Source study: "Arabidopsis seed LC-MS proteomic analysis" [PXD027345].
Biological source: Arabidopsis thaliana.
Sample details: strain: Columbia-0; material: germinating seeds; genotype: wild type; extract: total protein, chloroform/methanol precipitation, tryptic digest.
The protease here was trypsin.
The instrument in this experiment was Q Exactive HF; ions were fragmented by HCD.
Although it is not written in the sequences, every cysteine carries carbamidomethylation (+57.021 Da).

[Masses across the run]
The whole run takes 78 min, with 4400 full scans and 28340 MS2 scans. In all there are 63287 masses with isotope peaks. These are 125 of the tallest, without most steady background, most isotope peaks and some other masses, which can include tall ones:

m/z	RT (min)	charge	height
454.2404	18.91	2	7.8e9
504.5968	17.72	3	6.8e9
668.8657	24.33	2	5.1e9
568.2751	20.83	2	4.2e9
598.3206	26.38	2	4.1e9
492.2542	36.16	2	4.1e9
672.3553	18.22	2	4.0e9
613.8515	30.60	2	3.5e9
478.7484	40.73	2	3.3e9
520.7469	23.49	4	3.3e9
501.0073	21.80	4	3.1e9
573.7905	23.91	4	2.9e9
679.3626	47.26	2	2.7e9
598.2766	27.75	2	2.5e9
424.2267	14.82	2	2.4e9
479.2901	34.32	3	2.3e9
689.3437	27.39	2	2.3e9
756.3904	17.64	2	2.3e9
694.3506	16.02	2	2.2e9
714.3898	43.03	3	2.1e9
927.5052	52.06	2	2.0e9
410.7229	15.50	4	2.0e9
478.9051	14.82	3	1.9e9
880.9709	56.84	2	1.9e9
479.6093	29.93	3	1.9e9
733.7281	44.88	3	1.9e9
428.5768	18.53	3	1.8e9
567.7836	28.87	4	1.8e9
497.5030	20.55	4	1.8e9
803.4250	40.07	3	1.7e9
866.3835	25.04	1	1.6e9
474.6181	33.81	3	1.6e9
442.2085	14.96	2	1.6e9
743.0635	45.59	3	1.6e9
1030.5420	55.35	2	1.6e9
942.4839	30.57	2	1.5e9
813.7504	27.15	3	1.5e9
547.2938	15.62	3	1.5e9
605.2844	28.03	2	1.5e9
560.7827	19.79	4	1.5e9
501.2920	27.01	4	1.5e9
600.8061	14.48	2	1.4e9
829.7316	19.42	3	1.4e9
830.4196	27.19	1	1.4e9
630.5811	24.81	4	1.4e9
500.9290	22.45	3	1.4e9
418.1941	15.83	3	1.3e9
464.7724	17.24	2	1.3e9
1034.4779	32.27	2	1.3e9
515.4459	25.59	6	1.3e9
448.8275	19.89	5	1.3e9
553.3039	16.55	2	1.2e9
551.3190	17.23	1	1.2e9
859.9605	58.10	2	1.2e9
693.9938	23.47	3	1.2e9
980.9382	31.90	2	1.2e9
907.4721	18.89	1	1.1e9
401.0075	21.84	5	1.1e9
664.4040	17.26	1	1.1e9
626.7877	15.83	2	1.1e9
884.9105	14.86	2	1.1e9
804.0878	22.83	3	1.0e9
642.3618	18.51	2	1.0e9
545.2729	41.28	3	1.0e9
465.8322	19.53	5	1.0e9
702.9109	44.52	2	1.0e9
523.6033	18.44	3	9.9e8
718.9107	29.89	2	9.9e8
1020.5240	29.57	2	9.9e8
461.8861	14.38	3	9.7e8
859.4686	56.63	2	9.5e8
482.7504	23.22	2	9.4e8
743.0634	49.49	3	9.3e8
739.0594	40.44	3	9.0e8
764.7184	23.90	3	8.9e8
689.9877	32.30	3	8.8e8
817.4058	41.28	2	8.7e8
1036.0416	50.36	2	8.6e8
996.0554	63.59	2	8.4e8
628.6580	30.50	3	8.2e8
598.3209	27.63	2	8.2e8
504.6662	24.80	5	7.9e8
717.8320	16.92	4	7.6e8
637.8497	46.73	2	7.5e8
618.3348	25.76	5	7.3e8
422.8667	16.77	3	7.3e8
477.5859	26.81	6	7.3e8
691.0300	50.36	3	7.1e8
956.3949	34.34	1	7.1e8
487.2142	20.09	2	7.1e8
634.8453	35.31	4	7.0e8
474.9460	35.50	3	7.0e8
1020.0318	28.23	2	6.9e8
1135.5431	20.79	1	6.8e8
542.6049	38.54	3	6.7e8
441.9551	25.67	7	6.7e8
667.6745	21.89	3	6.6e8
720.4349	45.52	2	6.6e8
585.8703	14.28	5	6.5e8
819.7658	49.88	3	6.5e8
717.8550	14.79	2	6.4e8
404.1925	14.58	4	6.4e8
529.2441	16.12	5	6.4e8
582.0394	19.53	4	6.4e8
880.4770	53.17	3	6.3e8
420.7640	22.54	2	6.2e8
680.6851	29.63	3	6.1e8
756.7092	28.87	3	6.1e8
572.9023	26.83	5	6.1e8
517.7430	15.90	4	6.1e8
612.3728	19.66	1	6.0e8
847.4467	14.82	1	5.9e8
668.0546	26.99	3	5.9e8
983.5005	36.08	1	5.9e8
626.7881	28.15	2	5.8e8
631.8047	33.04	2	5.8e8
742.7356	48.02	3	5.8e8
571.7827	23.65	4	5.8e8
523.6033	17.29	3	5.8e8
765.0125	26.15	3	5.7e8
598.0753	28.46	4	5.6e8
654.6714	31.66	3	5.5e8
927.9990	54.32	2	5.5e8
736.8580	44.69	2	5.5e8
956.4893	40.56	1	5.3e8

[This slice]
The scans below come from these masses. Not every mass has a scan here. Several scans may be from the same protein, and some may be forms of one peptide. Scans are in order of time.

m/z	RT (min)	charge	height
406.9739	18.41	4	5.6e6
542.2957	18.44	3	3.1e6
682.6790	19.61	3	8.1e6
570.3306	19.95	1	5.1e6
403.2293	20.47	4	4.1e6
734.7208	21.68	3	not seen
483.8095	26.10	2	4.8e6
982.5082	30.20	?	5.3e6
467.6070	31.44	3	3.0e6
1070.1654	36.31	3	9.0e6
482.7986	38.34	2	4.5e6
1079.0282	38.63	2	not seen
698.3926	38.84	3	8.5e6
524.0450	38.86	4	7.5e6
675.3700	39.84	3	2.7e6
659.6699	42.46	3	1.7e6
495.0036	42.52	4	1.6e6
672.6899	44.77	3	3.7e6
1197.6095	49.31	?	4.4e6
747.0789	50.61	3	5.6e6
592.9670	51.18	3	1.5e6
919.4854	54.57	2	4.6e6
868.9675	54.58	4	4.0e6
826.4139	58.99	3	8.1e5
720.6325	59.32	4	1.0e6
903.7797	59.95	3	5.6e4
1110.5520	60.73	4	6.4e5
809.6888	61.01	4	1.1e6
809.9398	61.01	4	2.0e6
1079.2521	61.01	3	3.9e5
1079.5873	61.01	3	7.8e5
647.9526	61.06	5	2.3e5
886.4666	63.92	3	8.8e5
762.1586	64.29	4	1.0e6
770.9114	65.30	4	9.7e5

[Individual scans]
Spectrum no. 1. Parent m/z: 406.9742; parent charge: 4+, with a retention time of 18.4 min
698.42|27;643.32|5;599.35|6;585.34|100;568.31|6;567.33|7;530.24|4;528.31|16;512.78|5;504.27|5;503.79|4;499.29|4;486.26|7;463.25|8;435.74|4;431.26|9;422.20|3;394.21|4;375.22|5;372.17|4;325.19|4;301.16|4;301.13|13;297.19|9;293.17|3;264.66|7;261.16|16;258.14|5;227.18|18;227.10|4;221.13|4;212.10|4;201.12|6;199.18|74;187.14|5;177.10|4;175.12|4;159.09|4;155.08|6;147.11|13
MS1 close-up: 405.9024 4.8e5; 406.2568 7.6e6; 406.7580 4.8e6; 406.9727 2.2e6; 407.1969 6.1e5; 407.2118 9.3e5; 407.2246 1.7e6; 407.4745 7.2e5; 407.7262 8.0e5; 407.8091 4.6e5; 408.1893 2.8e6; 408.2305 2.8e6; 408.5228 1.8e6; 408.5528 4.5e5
Best candidate: YHASAIKVPGPEVEK - 99%
Annotated peaks:
147.11  y1
258.14  y2-H2O
301.13  b2
301.16  y5++
372.17  b3
375.22  y3
435.74  b8++
486.26  y4-H2O
504.27  y4
512.78  b10++
530.24  b5
643.32  b6
Likely co-fragmented peptide: LLGPGLNK (2+, m/z 406.26): b2 227.18, y2 261.16, y4 431.26, y5 528.31, y6 585.34, y7 698.42

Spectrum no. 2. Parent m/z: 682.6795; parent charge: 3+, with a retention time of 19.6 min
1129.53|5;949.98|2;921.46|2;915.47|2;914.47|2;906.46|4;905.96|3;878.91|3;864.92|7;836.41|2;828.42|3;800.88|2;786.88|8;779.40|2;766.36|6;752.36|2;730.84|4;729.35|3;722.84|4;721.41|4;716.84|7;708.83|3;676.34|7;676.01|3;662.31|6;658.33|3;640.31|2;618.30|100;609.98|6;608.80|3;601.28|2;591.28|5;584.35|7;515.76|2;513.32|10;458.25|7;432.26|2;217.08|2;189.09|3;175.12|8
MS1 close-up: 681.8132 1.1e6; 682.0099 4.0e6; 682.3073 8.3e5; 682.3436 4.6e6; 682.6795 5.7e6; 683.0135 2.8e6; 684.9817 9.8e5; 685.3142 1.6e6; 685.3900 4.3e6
Best candidate: FGLGVGVHNEEGRDEFRK - 90%
Annotated peaks:
640.31  y10++
676.34  y5-H2O
708.83  y11++
786.88  y13++
836.41  y14++
864.92  y15++
921.46  y16++
949.98  y17++

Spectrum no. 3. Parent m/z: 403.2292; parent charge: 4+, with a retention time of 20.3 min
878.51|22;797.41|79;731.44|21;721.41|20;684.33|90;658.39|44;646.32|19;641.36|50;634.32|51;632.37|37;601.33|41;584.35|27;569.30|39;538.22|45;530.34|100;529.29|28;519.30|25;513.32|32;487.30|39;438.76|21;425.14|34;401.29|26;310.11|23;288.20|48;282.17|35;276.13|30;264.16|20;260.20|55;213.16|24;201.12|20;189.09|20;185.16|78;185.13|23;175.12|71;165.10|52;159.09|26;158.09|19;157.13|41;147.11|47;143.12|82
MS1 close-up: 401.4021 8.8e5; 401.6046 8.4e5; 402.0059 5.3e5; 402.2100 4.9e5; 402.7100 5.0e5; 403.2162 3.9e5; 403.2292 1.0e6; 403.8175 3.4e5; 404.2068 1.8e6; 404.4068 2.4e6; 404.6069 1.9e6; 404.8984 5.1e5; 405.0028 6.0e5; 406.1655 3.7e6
Best candidate: VKGSSAALVLDGHDLK - 90%
Annotated peaks:
147.11  y1
260.20  y2
310.11  int DGH
425.14  int DGHD
569.30  y5
601.33  b7
684.33  y6
797.41  y7

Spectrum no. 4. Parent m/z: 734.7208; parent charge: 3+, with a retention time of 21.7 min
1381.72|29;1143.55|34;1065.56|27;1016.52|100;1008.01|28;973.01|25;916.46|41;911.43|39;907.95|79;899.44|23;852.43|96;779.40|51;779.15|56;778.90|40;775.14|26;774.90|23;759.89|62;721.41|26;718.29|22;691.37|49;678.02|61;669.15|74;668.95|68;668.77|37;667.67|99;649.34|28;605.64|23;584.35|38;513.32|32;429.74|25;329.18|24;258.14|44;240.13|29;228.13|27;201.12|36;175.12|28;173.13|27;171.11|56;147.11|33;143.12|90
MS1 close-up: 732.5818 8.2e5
Best candidate: none found

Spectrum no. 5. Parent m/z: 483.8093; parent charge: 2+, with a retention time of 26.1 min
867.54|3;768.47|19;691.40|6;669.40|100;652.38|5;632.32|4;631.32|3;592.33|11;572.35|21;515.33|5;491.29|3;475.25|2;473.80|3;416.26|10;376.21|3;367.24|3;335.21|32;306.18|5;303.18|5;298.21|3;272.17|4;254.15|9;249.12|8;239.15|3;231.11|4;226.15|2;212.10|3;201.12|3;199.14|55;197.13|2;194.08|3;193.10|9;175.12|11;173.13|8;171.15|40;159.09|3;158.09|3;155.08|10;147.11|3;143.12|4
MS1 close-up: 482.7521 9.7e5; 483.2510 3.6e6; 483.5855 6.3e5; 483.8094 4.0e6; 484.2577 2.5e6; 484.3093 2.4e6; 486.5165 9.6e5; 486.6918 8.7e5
Best candidate: VVVPGVIGAR - 99%
Annotated peaks:
155.08  int PG
158.09  y1-NH3
171.15  a2
175.12  y1
197.13  int VP
199.14  b2
254.15  int VPG
298.21  b3
303.18  y3
335.21  y7++
367.24  int PGVI
416.26  y4
515.33  y5
572.35  y6
652.38  y7-NH3
669.40  y7
768.47  y8
867.54  y9

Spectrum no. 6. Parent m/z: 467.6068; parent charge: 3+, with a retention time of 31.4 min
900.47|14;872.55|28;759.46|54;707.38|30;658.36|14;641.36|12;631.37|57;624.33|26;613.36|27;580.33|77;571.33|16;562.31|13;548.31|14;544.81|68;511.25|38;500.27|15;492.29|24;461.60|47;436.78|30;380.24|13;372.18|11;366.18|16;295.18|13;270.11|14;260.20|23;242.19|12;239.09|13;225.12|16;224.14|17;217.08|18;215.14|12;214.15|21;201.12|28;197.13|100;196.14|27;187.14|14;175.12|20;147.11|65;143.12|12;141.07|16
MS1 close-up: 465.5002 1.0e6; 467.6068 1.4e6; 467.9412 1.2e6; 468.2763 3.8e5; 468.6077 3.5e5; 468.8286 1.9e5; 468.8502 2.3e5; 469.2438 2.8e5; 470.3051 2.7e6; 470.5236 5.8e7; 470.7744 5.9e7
Best candidate: QLASELKEELLK - 99%
Annotated peaks:
147.11  y1
187.14  y3++
214.15  a2
217.08  int SE
224.14  b2-H2O
225.12  b2-NH3
242.19  y2-H2O
260.20  y2
295.18  b3-H2O
372.18  int EEL
380.24  y6++
436.78  y7++
461.60  precursor-H2O+++
492.29  y8-H2O++
500.27  int ELKE
511.25  b5-H2O
544.81  y9++
562.31  b10-H2O++
571.33  y10-H2O++
580.33  y10++
613.36  y5-H2O
624.33  b6-H2O
631.37  y5
759.46  y6
872.55  y7

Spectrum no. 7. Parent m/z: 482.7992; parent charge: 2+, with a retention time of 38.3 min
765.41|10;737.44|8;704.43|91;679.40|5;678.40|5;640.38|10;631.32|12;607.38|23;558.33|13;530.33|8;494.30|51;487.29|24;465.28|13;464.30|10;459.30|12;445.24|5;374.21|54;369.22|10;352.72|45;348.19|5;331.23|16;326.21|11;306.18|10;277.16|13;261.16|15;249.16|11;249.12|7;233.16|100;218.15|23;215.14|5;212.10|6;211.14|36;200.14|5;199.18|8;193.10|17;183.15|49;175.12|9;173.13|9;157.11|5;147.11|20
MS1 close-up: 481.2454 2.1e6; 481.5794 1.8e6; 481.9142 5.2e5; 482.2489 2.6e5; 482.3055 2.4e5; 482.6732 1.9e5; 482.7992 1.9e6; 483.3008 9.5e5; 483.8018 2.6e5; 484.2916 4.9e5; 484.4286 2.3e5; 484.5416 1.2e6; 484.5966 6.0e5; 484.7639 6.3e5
Best candidate: FLPIYLAK - 99%
Annotated peaks:
147.11  y1
183.15  int LP-CO
200.14  y2-H2O
211.14  int LP
218.15  y2
233.16  a2
249.16  int IY-CO
261.16  b2
277.16  int IY
331.23  y3
348.19  int YLA
352.72  y6++
374.21  int PIY
487.29  int LPIY
494.30  y4
558.33  int PIYLA
607.38  y5
704.43  y6

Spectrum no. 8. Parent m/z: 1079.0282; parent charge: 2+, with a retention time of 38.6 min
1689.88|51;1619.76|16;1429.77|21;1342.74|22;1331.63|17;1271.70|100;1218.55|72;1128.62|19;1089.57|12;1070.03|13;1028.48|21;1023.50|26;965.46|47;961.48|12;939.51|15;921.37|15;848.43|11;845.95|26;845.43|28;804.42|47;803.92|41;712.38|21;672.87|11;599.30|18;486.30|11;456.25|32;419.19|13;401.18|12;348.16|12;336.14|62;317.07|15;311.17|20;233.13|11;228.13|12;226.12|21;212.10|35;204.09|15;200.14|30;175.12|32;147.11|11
Best candidate: MGFMPYSAPAEEGAISTLKR picked at isotope +1 - 90%
Annotated peaks:
175.12  y1
336.14  b3
348.16  int PYS
419.19  int PYSA
1271.70  y12
1342.74  y13
1429.77  y14
1689.88  y16

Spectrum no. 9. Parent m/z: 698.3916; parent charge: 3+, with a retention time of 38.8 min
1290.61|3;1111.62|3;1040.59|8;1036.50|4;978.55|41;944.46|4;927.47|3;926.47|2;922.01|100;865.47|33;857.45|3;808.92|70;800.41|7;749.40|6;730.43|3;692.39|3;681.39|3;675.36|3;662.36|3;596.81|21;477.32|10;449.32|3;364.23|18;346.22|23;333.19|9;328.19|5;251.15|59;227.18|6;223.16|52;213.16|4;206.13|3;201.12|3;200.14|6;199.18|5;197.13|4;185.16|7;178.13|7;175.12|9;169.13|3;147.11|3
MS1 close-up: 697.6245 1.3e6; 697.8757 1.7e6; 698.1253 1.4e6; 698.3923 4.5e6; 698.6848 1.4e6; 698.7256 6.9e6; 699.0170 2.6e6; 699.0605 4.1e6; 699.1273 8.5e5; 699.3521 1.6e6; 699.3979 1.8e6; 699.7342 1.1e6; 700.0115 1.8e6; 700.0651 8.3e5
Best candidate: HLLLPVIDRNPYLSEGTR - 90%
Annotated peaks:
169.13  int PV-CO
175.12  y1
185.16  int VI-CO
197.13  int PV
199.18  int LL-CO
201.12  int LS
213.16  int VI
223.16  a2
227.18  int LL
251.15  b2
328.19  int VID
333.19  y3
346.22  b3-H2O
364.23  b3
449.32  a4
477.32  b4
596.81  y10++
692.39  precursor-H2O+++
800.41  y14-NH3++
808.92  y14++
865.47  y15++
922.01  y16++
978.55  y17++
1036.50  y9
1290.61  y11-NH3

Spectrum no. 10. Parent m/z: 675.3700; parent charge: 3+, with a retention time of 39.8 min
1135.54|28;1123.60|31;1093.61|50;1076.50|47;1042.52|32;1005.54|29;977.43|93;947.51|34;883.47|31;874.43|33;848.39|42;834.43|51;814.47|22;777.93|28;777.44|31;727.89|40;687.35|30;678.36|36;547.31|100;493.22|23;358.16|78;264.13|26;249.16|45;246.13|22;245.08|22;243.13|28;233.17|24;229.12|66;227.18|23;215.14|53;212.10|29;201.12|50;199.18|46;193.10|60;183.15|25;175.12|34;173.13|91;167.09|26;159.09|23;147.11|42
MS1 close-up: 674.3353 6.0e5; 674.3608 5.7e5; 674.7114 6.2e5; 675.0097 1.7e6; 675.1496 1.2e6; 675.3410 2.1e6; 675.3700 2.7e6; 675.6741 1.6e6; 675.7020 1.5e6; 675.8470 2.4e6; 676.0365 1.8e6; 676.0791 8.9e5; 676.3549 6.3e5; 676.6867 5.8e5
Best candidate: LDEIVVFDPLSHDQLRK - 99%
Annotated peaks:
147.11  y1
201.12  a2
229.12  b2
358.16  b3
547.31  y9++
678.36  y11++
727.89  y12++
883.47  y7
1093.61  y9
1123.60  b10-H2O
Likely co-fragmented peptide: SLGGRDFDEVLFNHFAAK (3+, m/z 675.01): y6 687.35, y7 834.43, b8 848.39, y8 947.51, b9 977.43, b10 1076.50

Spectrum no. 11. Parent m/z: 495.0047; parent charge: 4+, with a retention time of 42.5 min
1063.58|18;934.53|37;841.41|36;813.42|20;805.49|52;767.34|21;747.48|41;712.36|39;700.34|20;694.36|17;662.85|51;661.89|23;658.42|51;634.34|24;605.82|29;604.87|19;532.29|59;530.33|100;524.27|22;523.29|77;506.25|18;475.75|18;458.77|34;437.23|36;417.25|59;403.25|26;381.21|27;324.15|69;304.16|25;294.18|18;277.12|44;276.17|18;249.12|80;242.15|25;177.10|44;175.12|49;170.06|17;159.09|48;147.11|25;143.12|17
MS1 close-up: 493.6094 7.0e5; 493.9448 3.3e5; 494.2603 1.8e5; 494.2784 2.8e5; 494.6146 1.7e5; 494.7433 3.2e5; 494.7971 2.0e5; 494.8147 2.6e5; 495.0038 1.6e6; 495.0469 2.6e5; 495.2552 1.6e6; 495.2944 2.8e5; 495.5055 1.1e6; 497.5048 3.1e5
Best candidate: WHLSEGGFEEFKLLER - 99%
Annotated peaks:
159.09  immonium W
175.12  y1
249.12  int FE-CO
276.17  int FK
277.12  int FE
304.16  y2
324.15  b2
403.25  y6++
417.25  y3
437.23  b3
458.77  y7-H2O++
506.25  b4-H2O
523.29  y8-H2O++
524.27  b4
530.33  y4
532.29  y8++
605.82  y9++
634.34  y10++
658.42  y5
662.85  y11++
767.34  b7
805.49  y6
934.53  y7
1063.58  y8

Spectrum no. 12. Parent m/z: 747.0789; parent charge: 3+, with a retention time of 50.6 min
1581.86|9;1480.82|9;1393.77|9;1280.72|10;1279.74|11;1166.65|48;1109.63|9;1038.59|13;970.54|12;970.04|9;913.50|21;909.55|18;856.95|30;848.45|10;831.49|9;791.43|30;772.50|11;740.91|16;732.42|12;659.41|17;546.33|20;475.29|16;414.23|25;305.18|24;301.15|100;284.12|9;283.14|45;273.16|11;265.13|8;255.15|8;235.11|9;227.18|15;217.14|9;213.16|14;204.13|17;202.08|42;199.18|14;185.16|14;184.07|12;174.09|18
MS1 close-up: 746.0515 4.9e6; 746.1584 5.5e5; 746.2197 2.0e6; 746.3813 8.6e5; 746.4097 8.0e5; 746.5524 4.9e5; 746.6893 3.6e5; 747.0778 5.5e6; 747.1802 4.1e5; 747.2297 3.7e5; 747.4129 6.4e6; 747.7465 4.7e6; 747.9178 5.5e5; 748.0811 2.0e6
Best candidate: NSVIIMTSNLGAEHLLAGLTGK - 99%
Annotated peaks:
174.09  a2
184.07  b2-H2O
185.16  int VI-CO
199.18  int II-CO
202.08  b2
204.13  y2
213.16  int VI
227.18  int II
273.16  a3
283.14  b3-H2O
284.12  b3-NH3
301.15  b3
305.18  y3
414.23  b4
475.29  y5
546.33  y6
659.41  y7
740.91  y15++
772.50  y8
791.43  y16++
848.45  y17-NH3++
856.95  y17++
909.55  y9
913.50  y18++
970.04  y19++
970.54  y19++ 13C
1038.59  y10
1109.63  y11
1166.65  y12
1279.74  y13
1393.77  y14
1480.82  y15
1581.86  y16

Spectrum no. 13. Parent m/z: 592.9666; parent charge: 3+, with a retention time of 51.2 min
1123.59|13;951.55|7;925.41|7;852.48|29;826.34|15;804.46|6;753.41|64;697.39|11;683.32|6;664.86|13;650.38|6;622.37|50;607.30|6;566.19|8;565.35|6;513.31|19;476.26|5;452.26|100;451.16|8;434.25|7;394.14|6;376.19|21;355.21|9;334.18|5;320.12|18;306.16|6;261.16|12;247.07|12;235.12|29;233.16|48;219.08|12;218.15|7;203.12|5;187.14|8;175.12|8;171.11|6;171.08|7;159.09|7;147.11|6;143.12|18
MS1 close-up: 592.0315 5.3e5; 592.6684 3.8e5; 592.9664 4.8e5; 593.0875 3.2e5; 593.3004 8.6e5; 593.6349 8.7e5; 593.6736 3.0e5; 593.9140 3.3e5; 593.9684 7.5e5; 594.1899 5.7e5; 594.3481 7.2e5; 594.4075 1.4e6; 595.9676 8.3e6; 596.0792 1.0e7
Best candidate: FLDMFGDVVMGIPHAK - 99%
Annotated peaks:
143.12  int GI-CO
147.11  y1
171.11  int GI
218.15  y2
219.08  int DM-CO
233.16  a2
235.12  int PH
247.07  int DM
261.16  b2
306.16  int PHA
320.12  int FGD
355.21  y3
376.19  b3
394.14  int DMF
434.25  y4-H2O
451.16  int DMFG
452.26  y4
565.35  y5
622.37  y6
753.41  y7
826.34  b7
852.48  y8
925.41  b8
951.55  y9
1123.59  y11

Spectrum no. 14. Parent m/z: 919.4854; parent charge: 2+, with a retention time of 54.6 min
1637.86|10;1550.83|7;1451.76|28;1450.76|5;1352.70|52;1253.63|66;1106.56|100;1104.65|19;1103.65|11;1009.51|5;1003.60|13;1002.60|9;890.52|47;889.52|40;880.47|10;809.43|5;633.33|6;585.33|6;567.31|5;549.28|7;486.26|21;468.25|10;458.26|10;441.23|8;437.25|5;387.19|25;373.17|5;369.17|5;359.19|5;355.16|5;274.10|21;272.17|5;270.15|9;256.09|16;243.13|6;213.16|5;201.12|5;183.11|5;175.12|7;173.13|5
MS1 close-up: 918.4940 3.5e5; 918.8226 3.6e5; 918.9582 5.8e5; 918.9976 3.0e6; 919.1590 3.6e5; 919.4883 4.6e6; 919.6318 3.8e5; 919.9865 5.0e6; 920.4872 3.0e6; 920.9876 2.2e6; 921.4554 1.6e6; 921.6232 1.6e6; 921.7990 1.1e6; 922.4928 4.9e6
Best candidate: GSELVVFPEAFIGGYPR - 99%
Annotated peaks:
175.12  y1
213.16  int LV
243.13  int EL
256.09  b3-H2O
272.17  y2
274.10  b3
359.19  a4
369.17  b4-H2O
387.19  b4
458.26  a5
468.25  b5-H2O
486.26  b5
549.28  y5
567.31  b6-H2O
585.33  b6
809.43  y7
880.47  y8
1009.51  y9
1106.56  y10
1253.63  y11
1352.70  y12
1451.76  y13

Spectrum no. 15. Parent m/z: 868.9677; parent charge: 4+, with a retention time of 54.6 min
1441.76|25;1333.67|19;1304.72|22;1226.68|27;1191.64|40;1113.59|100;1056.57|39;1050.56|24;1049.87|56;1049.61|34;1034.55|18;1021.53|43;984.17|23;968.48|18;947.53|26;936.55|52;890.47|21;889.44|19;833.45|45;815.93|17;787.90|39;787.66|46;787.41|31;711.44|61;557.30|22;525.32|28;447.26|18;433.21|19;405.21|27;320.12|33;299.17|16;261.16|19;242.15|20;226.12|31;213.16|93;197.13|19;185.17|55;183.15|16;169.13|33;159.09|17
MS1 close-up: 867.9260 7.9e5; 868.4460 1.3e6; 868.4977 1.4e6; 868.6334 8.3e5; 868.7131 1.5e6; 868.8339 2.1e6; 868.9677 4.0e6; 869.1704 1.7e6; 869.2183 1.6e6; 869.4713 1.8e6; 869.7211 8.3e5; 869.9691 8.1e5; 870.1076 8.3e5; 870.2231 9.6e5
Best candidate: LVIPVGNIFQDLQVVDKNSDGSVSIKDETSVR picked at isotope +1 - 55%; alternatively something else - 45%
Annotated peaks:
185.17  a2
213.16  b2
889.44  y24+++
936.55  b9-NH3
947.53  y8
968.48  y18++
984.17  y27+++
1034.55  y9
1333.67  y24++

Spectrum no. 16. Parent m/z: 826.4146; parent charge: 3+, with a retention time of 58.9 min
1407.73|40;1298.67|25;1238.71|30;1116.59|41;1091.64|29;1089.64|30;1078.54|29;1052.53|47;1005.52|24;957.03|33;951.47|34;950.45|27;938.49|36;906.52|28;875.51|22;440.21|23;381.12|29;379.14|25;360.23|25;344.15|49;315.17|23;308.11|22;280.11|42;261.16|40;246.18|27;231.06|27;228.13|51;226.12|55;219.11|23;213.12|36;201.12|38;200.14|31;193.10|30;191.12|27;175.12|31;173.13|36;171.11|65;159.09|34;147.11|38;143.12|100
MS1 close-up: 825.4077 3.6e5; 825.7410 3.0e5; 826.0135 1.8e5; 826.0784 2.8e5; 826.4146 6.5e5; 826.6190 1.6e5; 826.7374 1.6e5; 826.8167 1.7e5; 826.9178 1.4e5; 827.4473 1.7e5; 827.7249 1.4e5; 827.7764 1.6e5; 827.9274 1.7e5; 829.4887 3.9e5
Best candidate: DDILADFYNKWQDDYLVVNK picked at isotope +3 - 70%; alternatively something else - 30%
Annotated peaks:
147.11  y1
159.09  immonium W
231.06  b2
261.16  y2
344.15  b3
360.23  y3
1407.73  y11

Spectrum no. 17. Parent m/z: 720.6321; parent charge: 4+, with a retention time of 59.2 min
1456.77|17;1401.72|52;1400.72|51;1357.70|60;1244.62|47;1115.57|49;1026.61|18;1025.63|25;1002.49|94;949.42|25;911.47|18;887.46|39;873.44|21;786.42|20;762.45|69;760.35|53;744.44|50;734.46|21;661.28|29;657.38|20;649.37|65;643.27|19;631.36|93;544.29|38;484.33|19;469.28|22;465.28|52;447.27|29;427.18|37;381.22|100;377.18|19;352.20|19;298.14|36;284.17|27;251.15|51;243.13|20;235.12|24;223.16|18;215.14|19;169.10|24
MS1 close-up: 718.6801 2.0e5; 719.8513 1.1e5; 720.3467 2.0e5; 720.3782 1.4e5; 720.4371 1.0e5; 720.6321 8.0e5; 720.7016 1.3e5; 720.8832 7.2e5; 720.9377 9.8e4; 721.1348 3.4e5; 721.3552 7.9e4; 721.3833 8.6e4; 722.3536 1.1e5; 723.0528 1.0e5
Best candidate: HLTLPSLPAEESFVLEIDTEIYPHK picked at isotope +1 - 99%
Annotated peaks:
169.10  int PA
215.14  int LT
223.16  a2
235.12  int PH
243.13  int LE
251.15  b2
284.17  y2
298.14  int PAE
352.20  b3
381.22  y3
427.18  int PAEE
447.27  b4-H2O
465.28  b4
544.29  y4
631.36  b6-H2O
649.37  b6
657.38  y5
661.28  int PAEESF
734.46  a7
744.44  b7-H2O
762.45  b7
786.42  y6
887.46  y7
911.47  b24+++
1002.49  y8
1115.57  y9
1244.62  y10
1357.70  y11
1456.77  y12

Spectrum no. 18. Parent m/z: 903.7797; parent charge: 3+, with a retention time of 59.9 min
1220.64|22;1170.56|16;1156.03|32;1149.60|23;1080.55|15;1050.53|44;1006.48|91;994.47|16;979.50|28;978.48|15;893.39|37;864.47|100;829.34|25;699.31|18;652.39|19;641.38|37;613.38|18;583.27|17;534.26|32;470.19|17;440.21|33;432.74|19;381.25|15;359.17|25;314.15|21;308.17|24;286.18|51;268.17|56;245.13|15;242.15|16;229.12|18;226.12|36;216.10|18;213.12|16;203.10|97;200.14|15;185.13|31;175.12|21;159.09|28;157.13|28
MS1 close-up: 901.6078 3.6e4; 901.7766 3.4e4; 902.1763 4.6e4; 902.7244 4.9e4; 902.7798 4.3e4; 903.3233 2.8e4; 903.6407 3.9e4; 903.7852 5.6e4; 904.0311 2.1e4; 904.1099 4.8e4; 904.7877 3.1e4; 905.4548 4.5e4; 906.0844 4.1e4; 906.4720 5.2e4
Best candidate: AITLPGEGEIMDMMAVADPDAVHAVR - 90%
Annotated peaks:
157.13  a2
175.12  y1
185.13  b2
242.15  int AVA
268.17  b3-H2O
286.18  b3
308.17  int AVH
381.25  b4-H2O
432.74  y8++
470.19  int PGEGE
583.27  int PGEGEI
652.39  y6
864.47  y8
979.50  y9
1050.53  y10
1149.60  y11
1156.03  y22++
1220.64  y12

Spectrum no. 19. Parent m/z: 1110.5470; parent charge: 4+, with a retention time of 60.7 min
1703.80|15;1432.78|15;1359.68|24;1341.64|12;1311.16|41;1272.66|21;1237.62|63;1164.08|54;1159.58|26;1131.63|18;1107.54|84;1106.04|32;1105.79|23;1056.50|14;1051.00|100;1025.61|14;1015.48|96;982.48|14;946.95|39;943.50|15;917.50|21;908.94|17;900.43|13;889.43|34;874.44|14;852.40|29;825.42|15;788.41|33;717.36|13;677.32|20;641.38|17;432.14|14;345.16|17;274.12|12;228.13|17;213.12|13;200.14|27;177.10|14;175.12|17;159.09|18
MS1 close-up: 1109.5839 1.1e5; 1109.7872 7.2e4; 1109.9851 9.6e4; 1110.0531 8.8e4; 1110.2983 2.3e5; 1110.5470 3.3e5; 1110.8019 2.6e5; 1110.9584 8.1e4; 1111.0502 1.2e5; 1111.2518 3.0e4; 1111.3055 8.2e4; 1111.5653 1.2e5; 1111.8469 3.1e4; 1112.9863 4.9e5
Best candidate: GFSAPVRVETDLSNDDLFFLLAHDSDEFNRWEAGQVLAR picked at isotope +2 - 90%
Annotated peaks:
159.09  immonium W
175.12  y1
177.10  a2
200.14  int QV-CO
228.13  int QV
274.12  b3-H2O
345.16  b4-H2O
432.14  int SNDD
677.32  y17+++
788.41  y13++
825.42  y21+++
852.40  b16++
874.44  y22+++
889.43  y15++
900.43  b17-NH3++
908.94  b17++
943.50  b9
946.95  y16++
982.48  b18++
1015.48  y17++
1051.00  y18++
1105.79  precursor-NH3++++
1106.04  precursor-NH3++++ 13C
1107.54  y19++
1159.58  b11
1164.08  y20++
1237.62  y21++
1272.66  b12
1311.16  y22++
1359.68  b13
1703.80  b16

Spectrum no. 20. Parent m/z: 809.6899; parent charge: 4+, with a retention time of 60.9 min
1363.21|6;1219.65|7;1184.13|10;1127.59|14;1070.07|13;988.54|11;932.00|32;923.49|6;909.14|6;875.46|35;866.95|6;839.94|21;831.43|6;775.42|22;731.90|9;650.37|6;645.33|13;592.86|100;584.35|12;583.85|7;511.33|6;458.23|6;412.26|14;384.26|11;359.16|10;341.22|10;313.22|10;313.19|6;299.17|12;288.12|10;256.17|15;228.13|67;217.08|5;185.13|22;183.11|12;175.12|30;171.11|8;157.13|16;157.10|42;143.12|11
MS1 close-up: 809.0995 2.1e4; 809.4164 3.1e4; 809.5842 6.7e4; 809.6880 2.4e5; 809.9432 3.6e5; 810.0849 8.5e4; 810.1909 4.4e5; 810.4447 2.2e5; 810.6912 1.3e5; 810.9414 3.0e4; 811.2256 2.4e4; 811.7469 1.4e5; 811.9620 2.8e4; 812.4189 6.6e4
Best candidate: GVALAVTDAALDYILAESYDPVYGARPIRR - 99%
Annotated peaks:
143.12  int VA-CO
157.10  b2
157.13  int AL-CO
171.11  int VA
175.12  y1
185.13  int AL
217.08  int TD
228.13  b3
256.17  int ALA
288.12  int TDA
313.22  a4
341.22  b4
359.16  int TDAA
384.26  a5
412.26  b5
511.33  b6
584.35  y10-NH3++
592.86  y10++
650.37  y11++
731.90  y12++
775.42  y13++
831.43  y14-NH3++
839.94  y14++
866.95  y15-NH3++
875.46  y15++
909.14  y24+++
923.49  y16-NH3++
932.00  y16++
988.54  y17++
1070.07  y18++
1127.59  y19++
1184.13  y20++
1219.65  y21++
1363.21  y24++

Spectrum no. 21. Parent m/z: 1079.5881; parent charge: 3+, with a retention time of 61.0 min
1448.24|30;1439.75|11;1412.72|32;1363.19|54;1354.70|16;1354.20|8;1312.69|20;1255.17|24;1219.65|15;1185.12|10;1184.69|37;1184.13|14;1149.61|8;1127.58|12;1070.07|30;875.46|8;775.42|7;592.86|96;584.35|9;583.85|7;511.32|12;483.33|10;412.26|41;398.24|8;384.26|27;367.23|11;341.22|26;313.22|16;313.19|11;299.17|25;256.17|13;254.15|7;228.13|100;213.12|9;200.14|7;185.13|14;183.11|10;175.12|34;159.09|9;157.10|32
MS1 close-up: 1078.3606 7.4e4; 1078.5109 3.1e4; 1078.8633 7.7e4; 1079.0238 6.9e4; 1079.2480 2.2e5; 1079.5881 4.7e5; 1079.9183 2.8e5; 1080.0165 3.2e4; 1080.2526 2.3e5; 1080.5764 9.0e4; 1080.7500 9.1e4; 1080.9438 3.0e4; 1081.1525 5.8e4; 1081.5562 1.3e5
Best candidate: GVALAVTDAALDYILAESYDPVYGARPIRR picked at isotope +1 - 99%
Annotated peaks:
157.10  b2
175.12  y1
185.13  int AL
200.14  a3
228.13  b3
256.17  int ALA
313.22  a4
341.22  b4
384.26  a5
412.26  b5
483.33  a6
511.32  b6
584.35  y10-NH3++
592.86  y10++
775.42  y13++
875.46  y15++
1070.07  y18++
1127.58  y19++
1184.13  y20++
1184.69  y10
1219.65  y21++
1255.17  y22++
1312.69  y23++
1354.20  y24-H2O++
1354.70  y24-NH3++
1363.19  y24++
1412.72  y25++
1439.75  y26-NH3++
1448.24  y26++

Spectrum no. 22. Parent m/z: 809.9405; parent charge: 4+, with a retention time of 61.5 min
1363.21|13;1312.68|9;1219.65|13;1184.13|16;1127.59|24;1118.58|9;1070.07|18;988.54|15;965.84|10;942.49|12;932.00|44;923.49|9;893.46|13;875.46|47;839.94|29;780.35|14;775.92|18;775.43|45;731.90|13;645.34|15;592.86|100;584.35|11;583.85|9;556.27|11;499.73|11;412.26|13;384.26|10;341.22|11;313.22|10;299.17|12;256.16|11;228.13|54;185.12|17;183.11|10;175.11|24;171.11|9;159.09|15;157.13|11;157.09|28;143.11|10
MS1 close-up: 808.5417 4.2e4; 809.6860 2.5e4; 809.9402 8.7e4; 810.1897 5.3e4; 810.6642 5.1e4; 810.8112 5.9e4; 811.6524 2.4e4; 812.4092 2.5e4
Best candidate: GVALAVTDAALDYILAESYDPVYGARPIRR picked at isotope +1 - 99%
Annotated peaks:
341.22  b4
384.26  a5
412.26  b5
584.35  y10-NH3++
592.86  y10++
731.90  y12++
839.94  y14++
875.46  y15++
923.49  y16-NH3++
932.00  y16++
965.84  y26+++
988.54  y17++
1070.07  y18++
1118.58  y19-H2O++
1127.59  y19++
1184.13  y20++
1219.65  y21++
1312.68  y23++
1363.21  y24++

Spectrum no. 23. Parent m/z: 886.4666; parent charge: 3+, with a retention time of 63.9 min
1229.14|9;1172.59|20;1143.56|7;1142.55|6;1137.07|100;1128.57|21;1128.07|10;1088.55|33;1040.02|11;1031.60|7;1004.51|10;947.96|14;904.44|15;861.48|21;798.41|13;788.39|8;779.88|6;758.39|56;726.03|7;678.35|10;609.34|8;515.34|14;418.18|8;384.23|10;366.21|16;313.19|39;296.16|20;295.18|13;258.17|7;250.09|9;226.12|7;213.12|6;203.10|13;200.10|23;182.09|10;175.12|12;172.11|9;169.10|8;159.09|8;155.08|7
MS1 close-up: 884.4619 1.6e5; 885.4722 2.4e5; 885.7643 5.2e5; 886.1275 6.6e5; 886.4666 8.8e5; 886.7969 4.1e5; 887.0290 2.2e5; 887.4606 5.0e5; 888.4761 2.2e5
Best candidate: QALAPPALSPDLETFMSWADAIRR picked at isotope +1 - 90%
Annotated peaks:
159.09  immonium W
169.10  int AP
172.11  a2
175.12  y1
182.09  b2-H2O
200.10  b2
258.17  y4++
295.18  b3-H2O
296.16  b3-NH3
313.19  b3
366.21  b4-H2O
384.23  b4
515.34  y4
798.41  y13++
904.44  y15++
947.96  y16++
1004.51  y17++
1040.02  y18++
1088.55  y19++
1128.07  y20-H2O++
1128.57  y20-NH3++
1137.07  y20++
1172.59  y21++
1229.14  y22++

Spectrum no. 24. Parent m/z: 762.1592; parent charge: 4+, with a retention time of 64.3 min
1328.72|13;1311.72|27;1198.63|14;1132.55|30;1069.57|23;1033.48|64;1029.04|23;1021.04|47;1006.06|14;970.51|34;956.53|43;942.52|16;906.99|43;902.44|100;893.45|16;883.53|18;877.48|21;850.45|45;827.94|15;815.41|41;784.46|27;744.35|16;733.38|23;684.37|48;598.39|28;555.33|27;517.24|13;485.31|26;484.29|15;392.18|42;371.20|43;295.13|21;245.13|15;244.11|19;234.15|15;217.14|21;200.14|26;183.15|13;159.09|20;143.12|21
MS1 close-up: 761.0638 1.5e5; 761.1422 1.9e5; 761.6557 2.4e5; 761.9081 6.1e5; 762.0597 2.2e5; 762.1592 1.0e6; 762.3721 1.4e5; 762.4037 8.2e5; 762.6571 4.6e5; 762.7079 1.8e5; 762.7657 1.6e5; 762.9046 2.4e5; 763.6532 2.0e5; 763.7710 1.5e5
Best candidate: KATAIIGEVADELKMELVVMSMEAIHSK picked at isotope +2 - 99%
Annotated peaks:
200.14  b2
234.15  y2
371.20  y3
484.29  y4
485.31  b5
517.24  y9++
555.33  y5
598.39  b6
684.37  y6
784.46  b8
815.41  y7
850.45  b16++
883.53  b9
902.44  y8
906.99  b17++
956.53  b18++
1006.06  b19++
1033.48  y9
1132.55  y10
1198.63  b12
1311.72  b13

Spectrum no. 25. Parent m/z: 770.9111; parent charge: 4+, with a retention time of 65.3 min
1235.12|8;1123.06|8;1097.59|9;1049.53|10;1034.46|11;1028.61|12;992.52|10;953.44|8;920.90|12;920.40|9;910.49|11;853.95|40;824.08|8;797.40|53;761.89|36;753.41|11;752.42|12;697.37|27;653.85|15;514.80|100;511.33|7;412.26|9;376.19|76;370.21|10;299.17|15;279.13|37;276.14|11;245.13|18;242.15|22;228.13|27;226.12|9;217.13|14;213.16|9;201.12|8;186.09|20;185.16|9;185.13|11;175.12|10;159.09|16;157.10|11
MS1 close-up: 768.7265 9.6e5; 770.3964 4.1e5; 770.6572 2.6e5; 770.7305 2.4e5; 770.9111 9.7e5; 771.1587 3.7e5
Best candidate: GVALAVTDAALDYILAESYDPVYGARPIR picked at isotope +1 - 98%
Annotated peaks:
157.10  b2
175.12  y1
185.13  int AL
201.12  int VT
228.13  b3
412.26  b5
511.33  b6
514.80  y9++
653.85  y11++
697.37  y12++
761.89  y13++
797.40  y14++
853.95  y15++
910.49  y16++
1028.61  y9
1049.53  y18++
1097.59  b12

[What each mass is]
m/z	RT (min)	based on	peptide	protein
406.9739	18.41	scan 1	YHASAIKVPGPEVEK	NIT2
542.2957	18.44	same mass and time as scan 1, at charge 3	YHASAIKVPGPEVEK	NIT2
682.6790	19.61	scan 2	FGLGVGVHNEEGRDEFRK	NIT2
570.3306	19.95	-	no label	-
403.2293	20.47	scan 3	VKGSSAALVLDGHDLK	MPA1
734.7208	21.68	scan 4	no label	-
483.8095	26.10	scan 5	VVVPGVIGAR	SOX
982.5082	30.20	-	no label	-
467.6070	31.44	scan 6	QLASELKEELLK	MPA1
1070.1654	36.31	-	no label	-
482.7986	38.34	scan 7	FLPIYLAK	PPDK
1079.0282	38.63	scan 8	MGFMPYSAPAEEGAISTLKR picked at isotope +1	At1g09640
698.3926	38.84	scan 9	HLLLPVIDRNPYLSEGTR	UspA domain-containing protein (A0A178UCV0)
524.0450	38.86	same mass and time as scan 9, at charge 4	HLLLPVIDRNPYLSEGTR	UspA domain-containing protein (A0A178UCV0)
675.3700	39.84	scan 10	LDEIVVFDPLSHDQLRK	CLPB1
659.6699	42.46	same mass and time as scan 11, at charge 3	WHLSEGGFEEFKLLER	UspA domain-containing protein (A0A178UCV0)
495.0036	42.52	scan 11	WHLSEGGFEEFKLLER	UspA domain-containing protein (A0A178UCV0)
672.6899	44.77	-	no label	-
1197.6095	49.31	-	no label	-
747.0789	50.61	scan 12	NSVIIMTSNLGAEHLLAGLTGK	CLPB1
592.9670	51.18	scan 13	FLDMFGDVVMGIPHAK	PPDK
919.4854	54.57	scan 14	GSELVVFPEAFIGGYPR	NIT2
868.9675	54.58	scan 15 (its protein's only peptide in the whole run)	LVIPVGNIFQDLQVVDKNSDGSVSIKDETSVR picked at isotope +1 (uncertain)	PIMT1, if the peptide is right (rests on one peptide)
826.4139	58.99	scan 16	DDILADFYNKWQDDYLVVNK picked at isotope +3 (uncertain)	MPA1, if the peptide is right
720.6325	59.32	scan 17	HLTLPSLPAEESFVLEIDTEIYPHK picked at isotope +1	MPA1
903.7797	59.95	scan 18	AITLPGEGEIMDMMAVADPDAVHAVR	MPA1
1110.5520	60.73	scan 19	GFSAPVRVETDLSNDDLFFLLAHDSDEFNRWEAGQVLAR picked at isotope +2	MPA1
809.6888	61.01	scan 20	GVALAVTDAALDYILAESYDPVYGARPIRR	CLPB1
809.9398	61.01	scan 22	GVALAVTDAALDYILAESYDPVYGARPIRR picked at isotope +1	CLPB1
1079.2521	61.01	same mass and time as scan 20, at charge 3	GVALAVTDAALDYILAESYDPVYGARPIRR	CLPB1
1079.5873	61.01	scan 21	GVALAVTDAALDYILAESYDPVYGARPIRR picked at isotope +1	CLPB1
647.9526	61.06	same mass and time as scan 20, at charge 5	GVALAVTDAALDYILAESYDPVYGARPIRR	CLPB1
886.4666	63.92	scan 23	QALAPPALSPDLETFMSWADAIRR picked at isotope +1	PPDK
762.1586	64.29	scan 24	KATAIIGEVADELKMELVVMSMEAIHSK picked at isotope +2	UspA domain-containing protein (A0A178UCV0)
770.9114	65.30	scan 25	GVALAVTDAALDYILAESYDPVYGARPIR picked at isotope +1	CLPB1

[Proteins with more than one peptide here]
- Scans 1, 2 and 14: 3 peptides of Nitrilase 2 (NIT2, P32962). These scans cover residues 50-66 and 70-102 of its 339 residues.
- Scans 3, 6, 17, 18 and 19: 5 peptides of Puromycin-sensitive aminopeptidase (MPA1, Q8H0S9). These scans cover residues 45-60, 82-106, 547-585, 628-653 and 659-670 of its 883 residues. Scan 16 may belong here too.
- Scans 7, 13 and 23: 3 peptides of Pyruvate, phosphate dikinase 1, chloroplastic (PPDK, O23404). These scans cover residues 227-242, 600-623 and 876-883 of its 963 residues.
- Scans 9, 11 and 24: 3 peptides of UspA domain-containing protein (AXX17_At5g66020, A0A178UCV0). These scans cover residues 85-102, 144-159 and 165-192 of its 212 residues.
- Scans 10, 12, 20, 21, 22 and 25: 4 peptides of Chaperone protein ClpB1 (CLPB1, P42730). These scans cover residues 712-733, 759-775 and 792-821 of its 911 residues.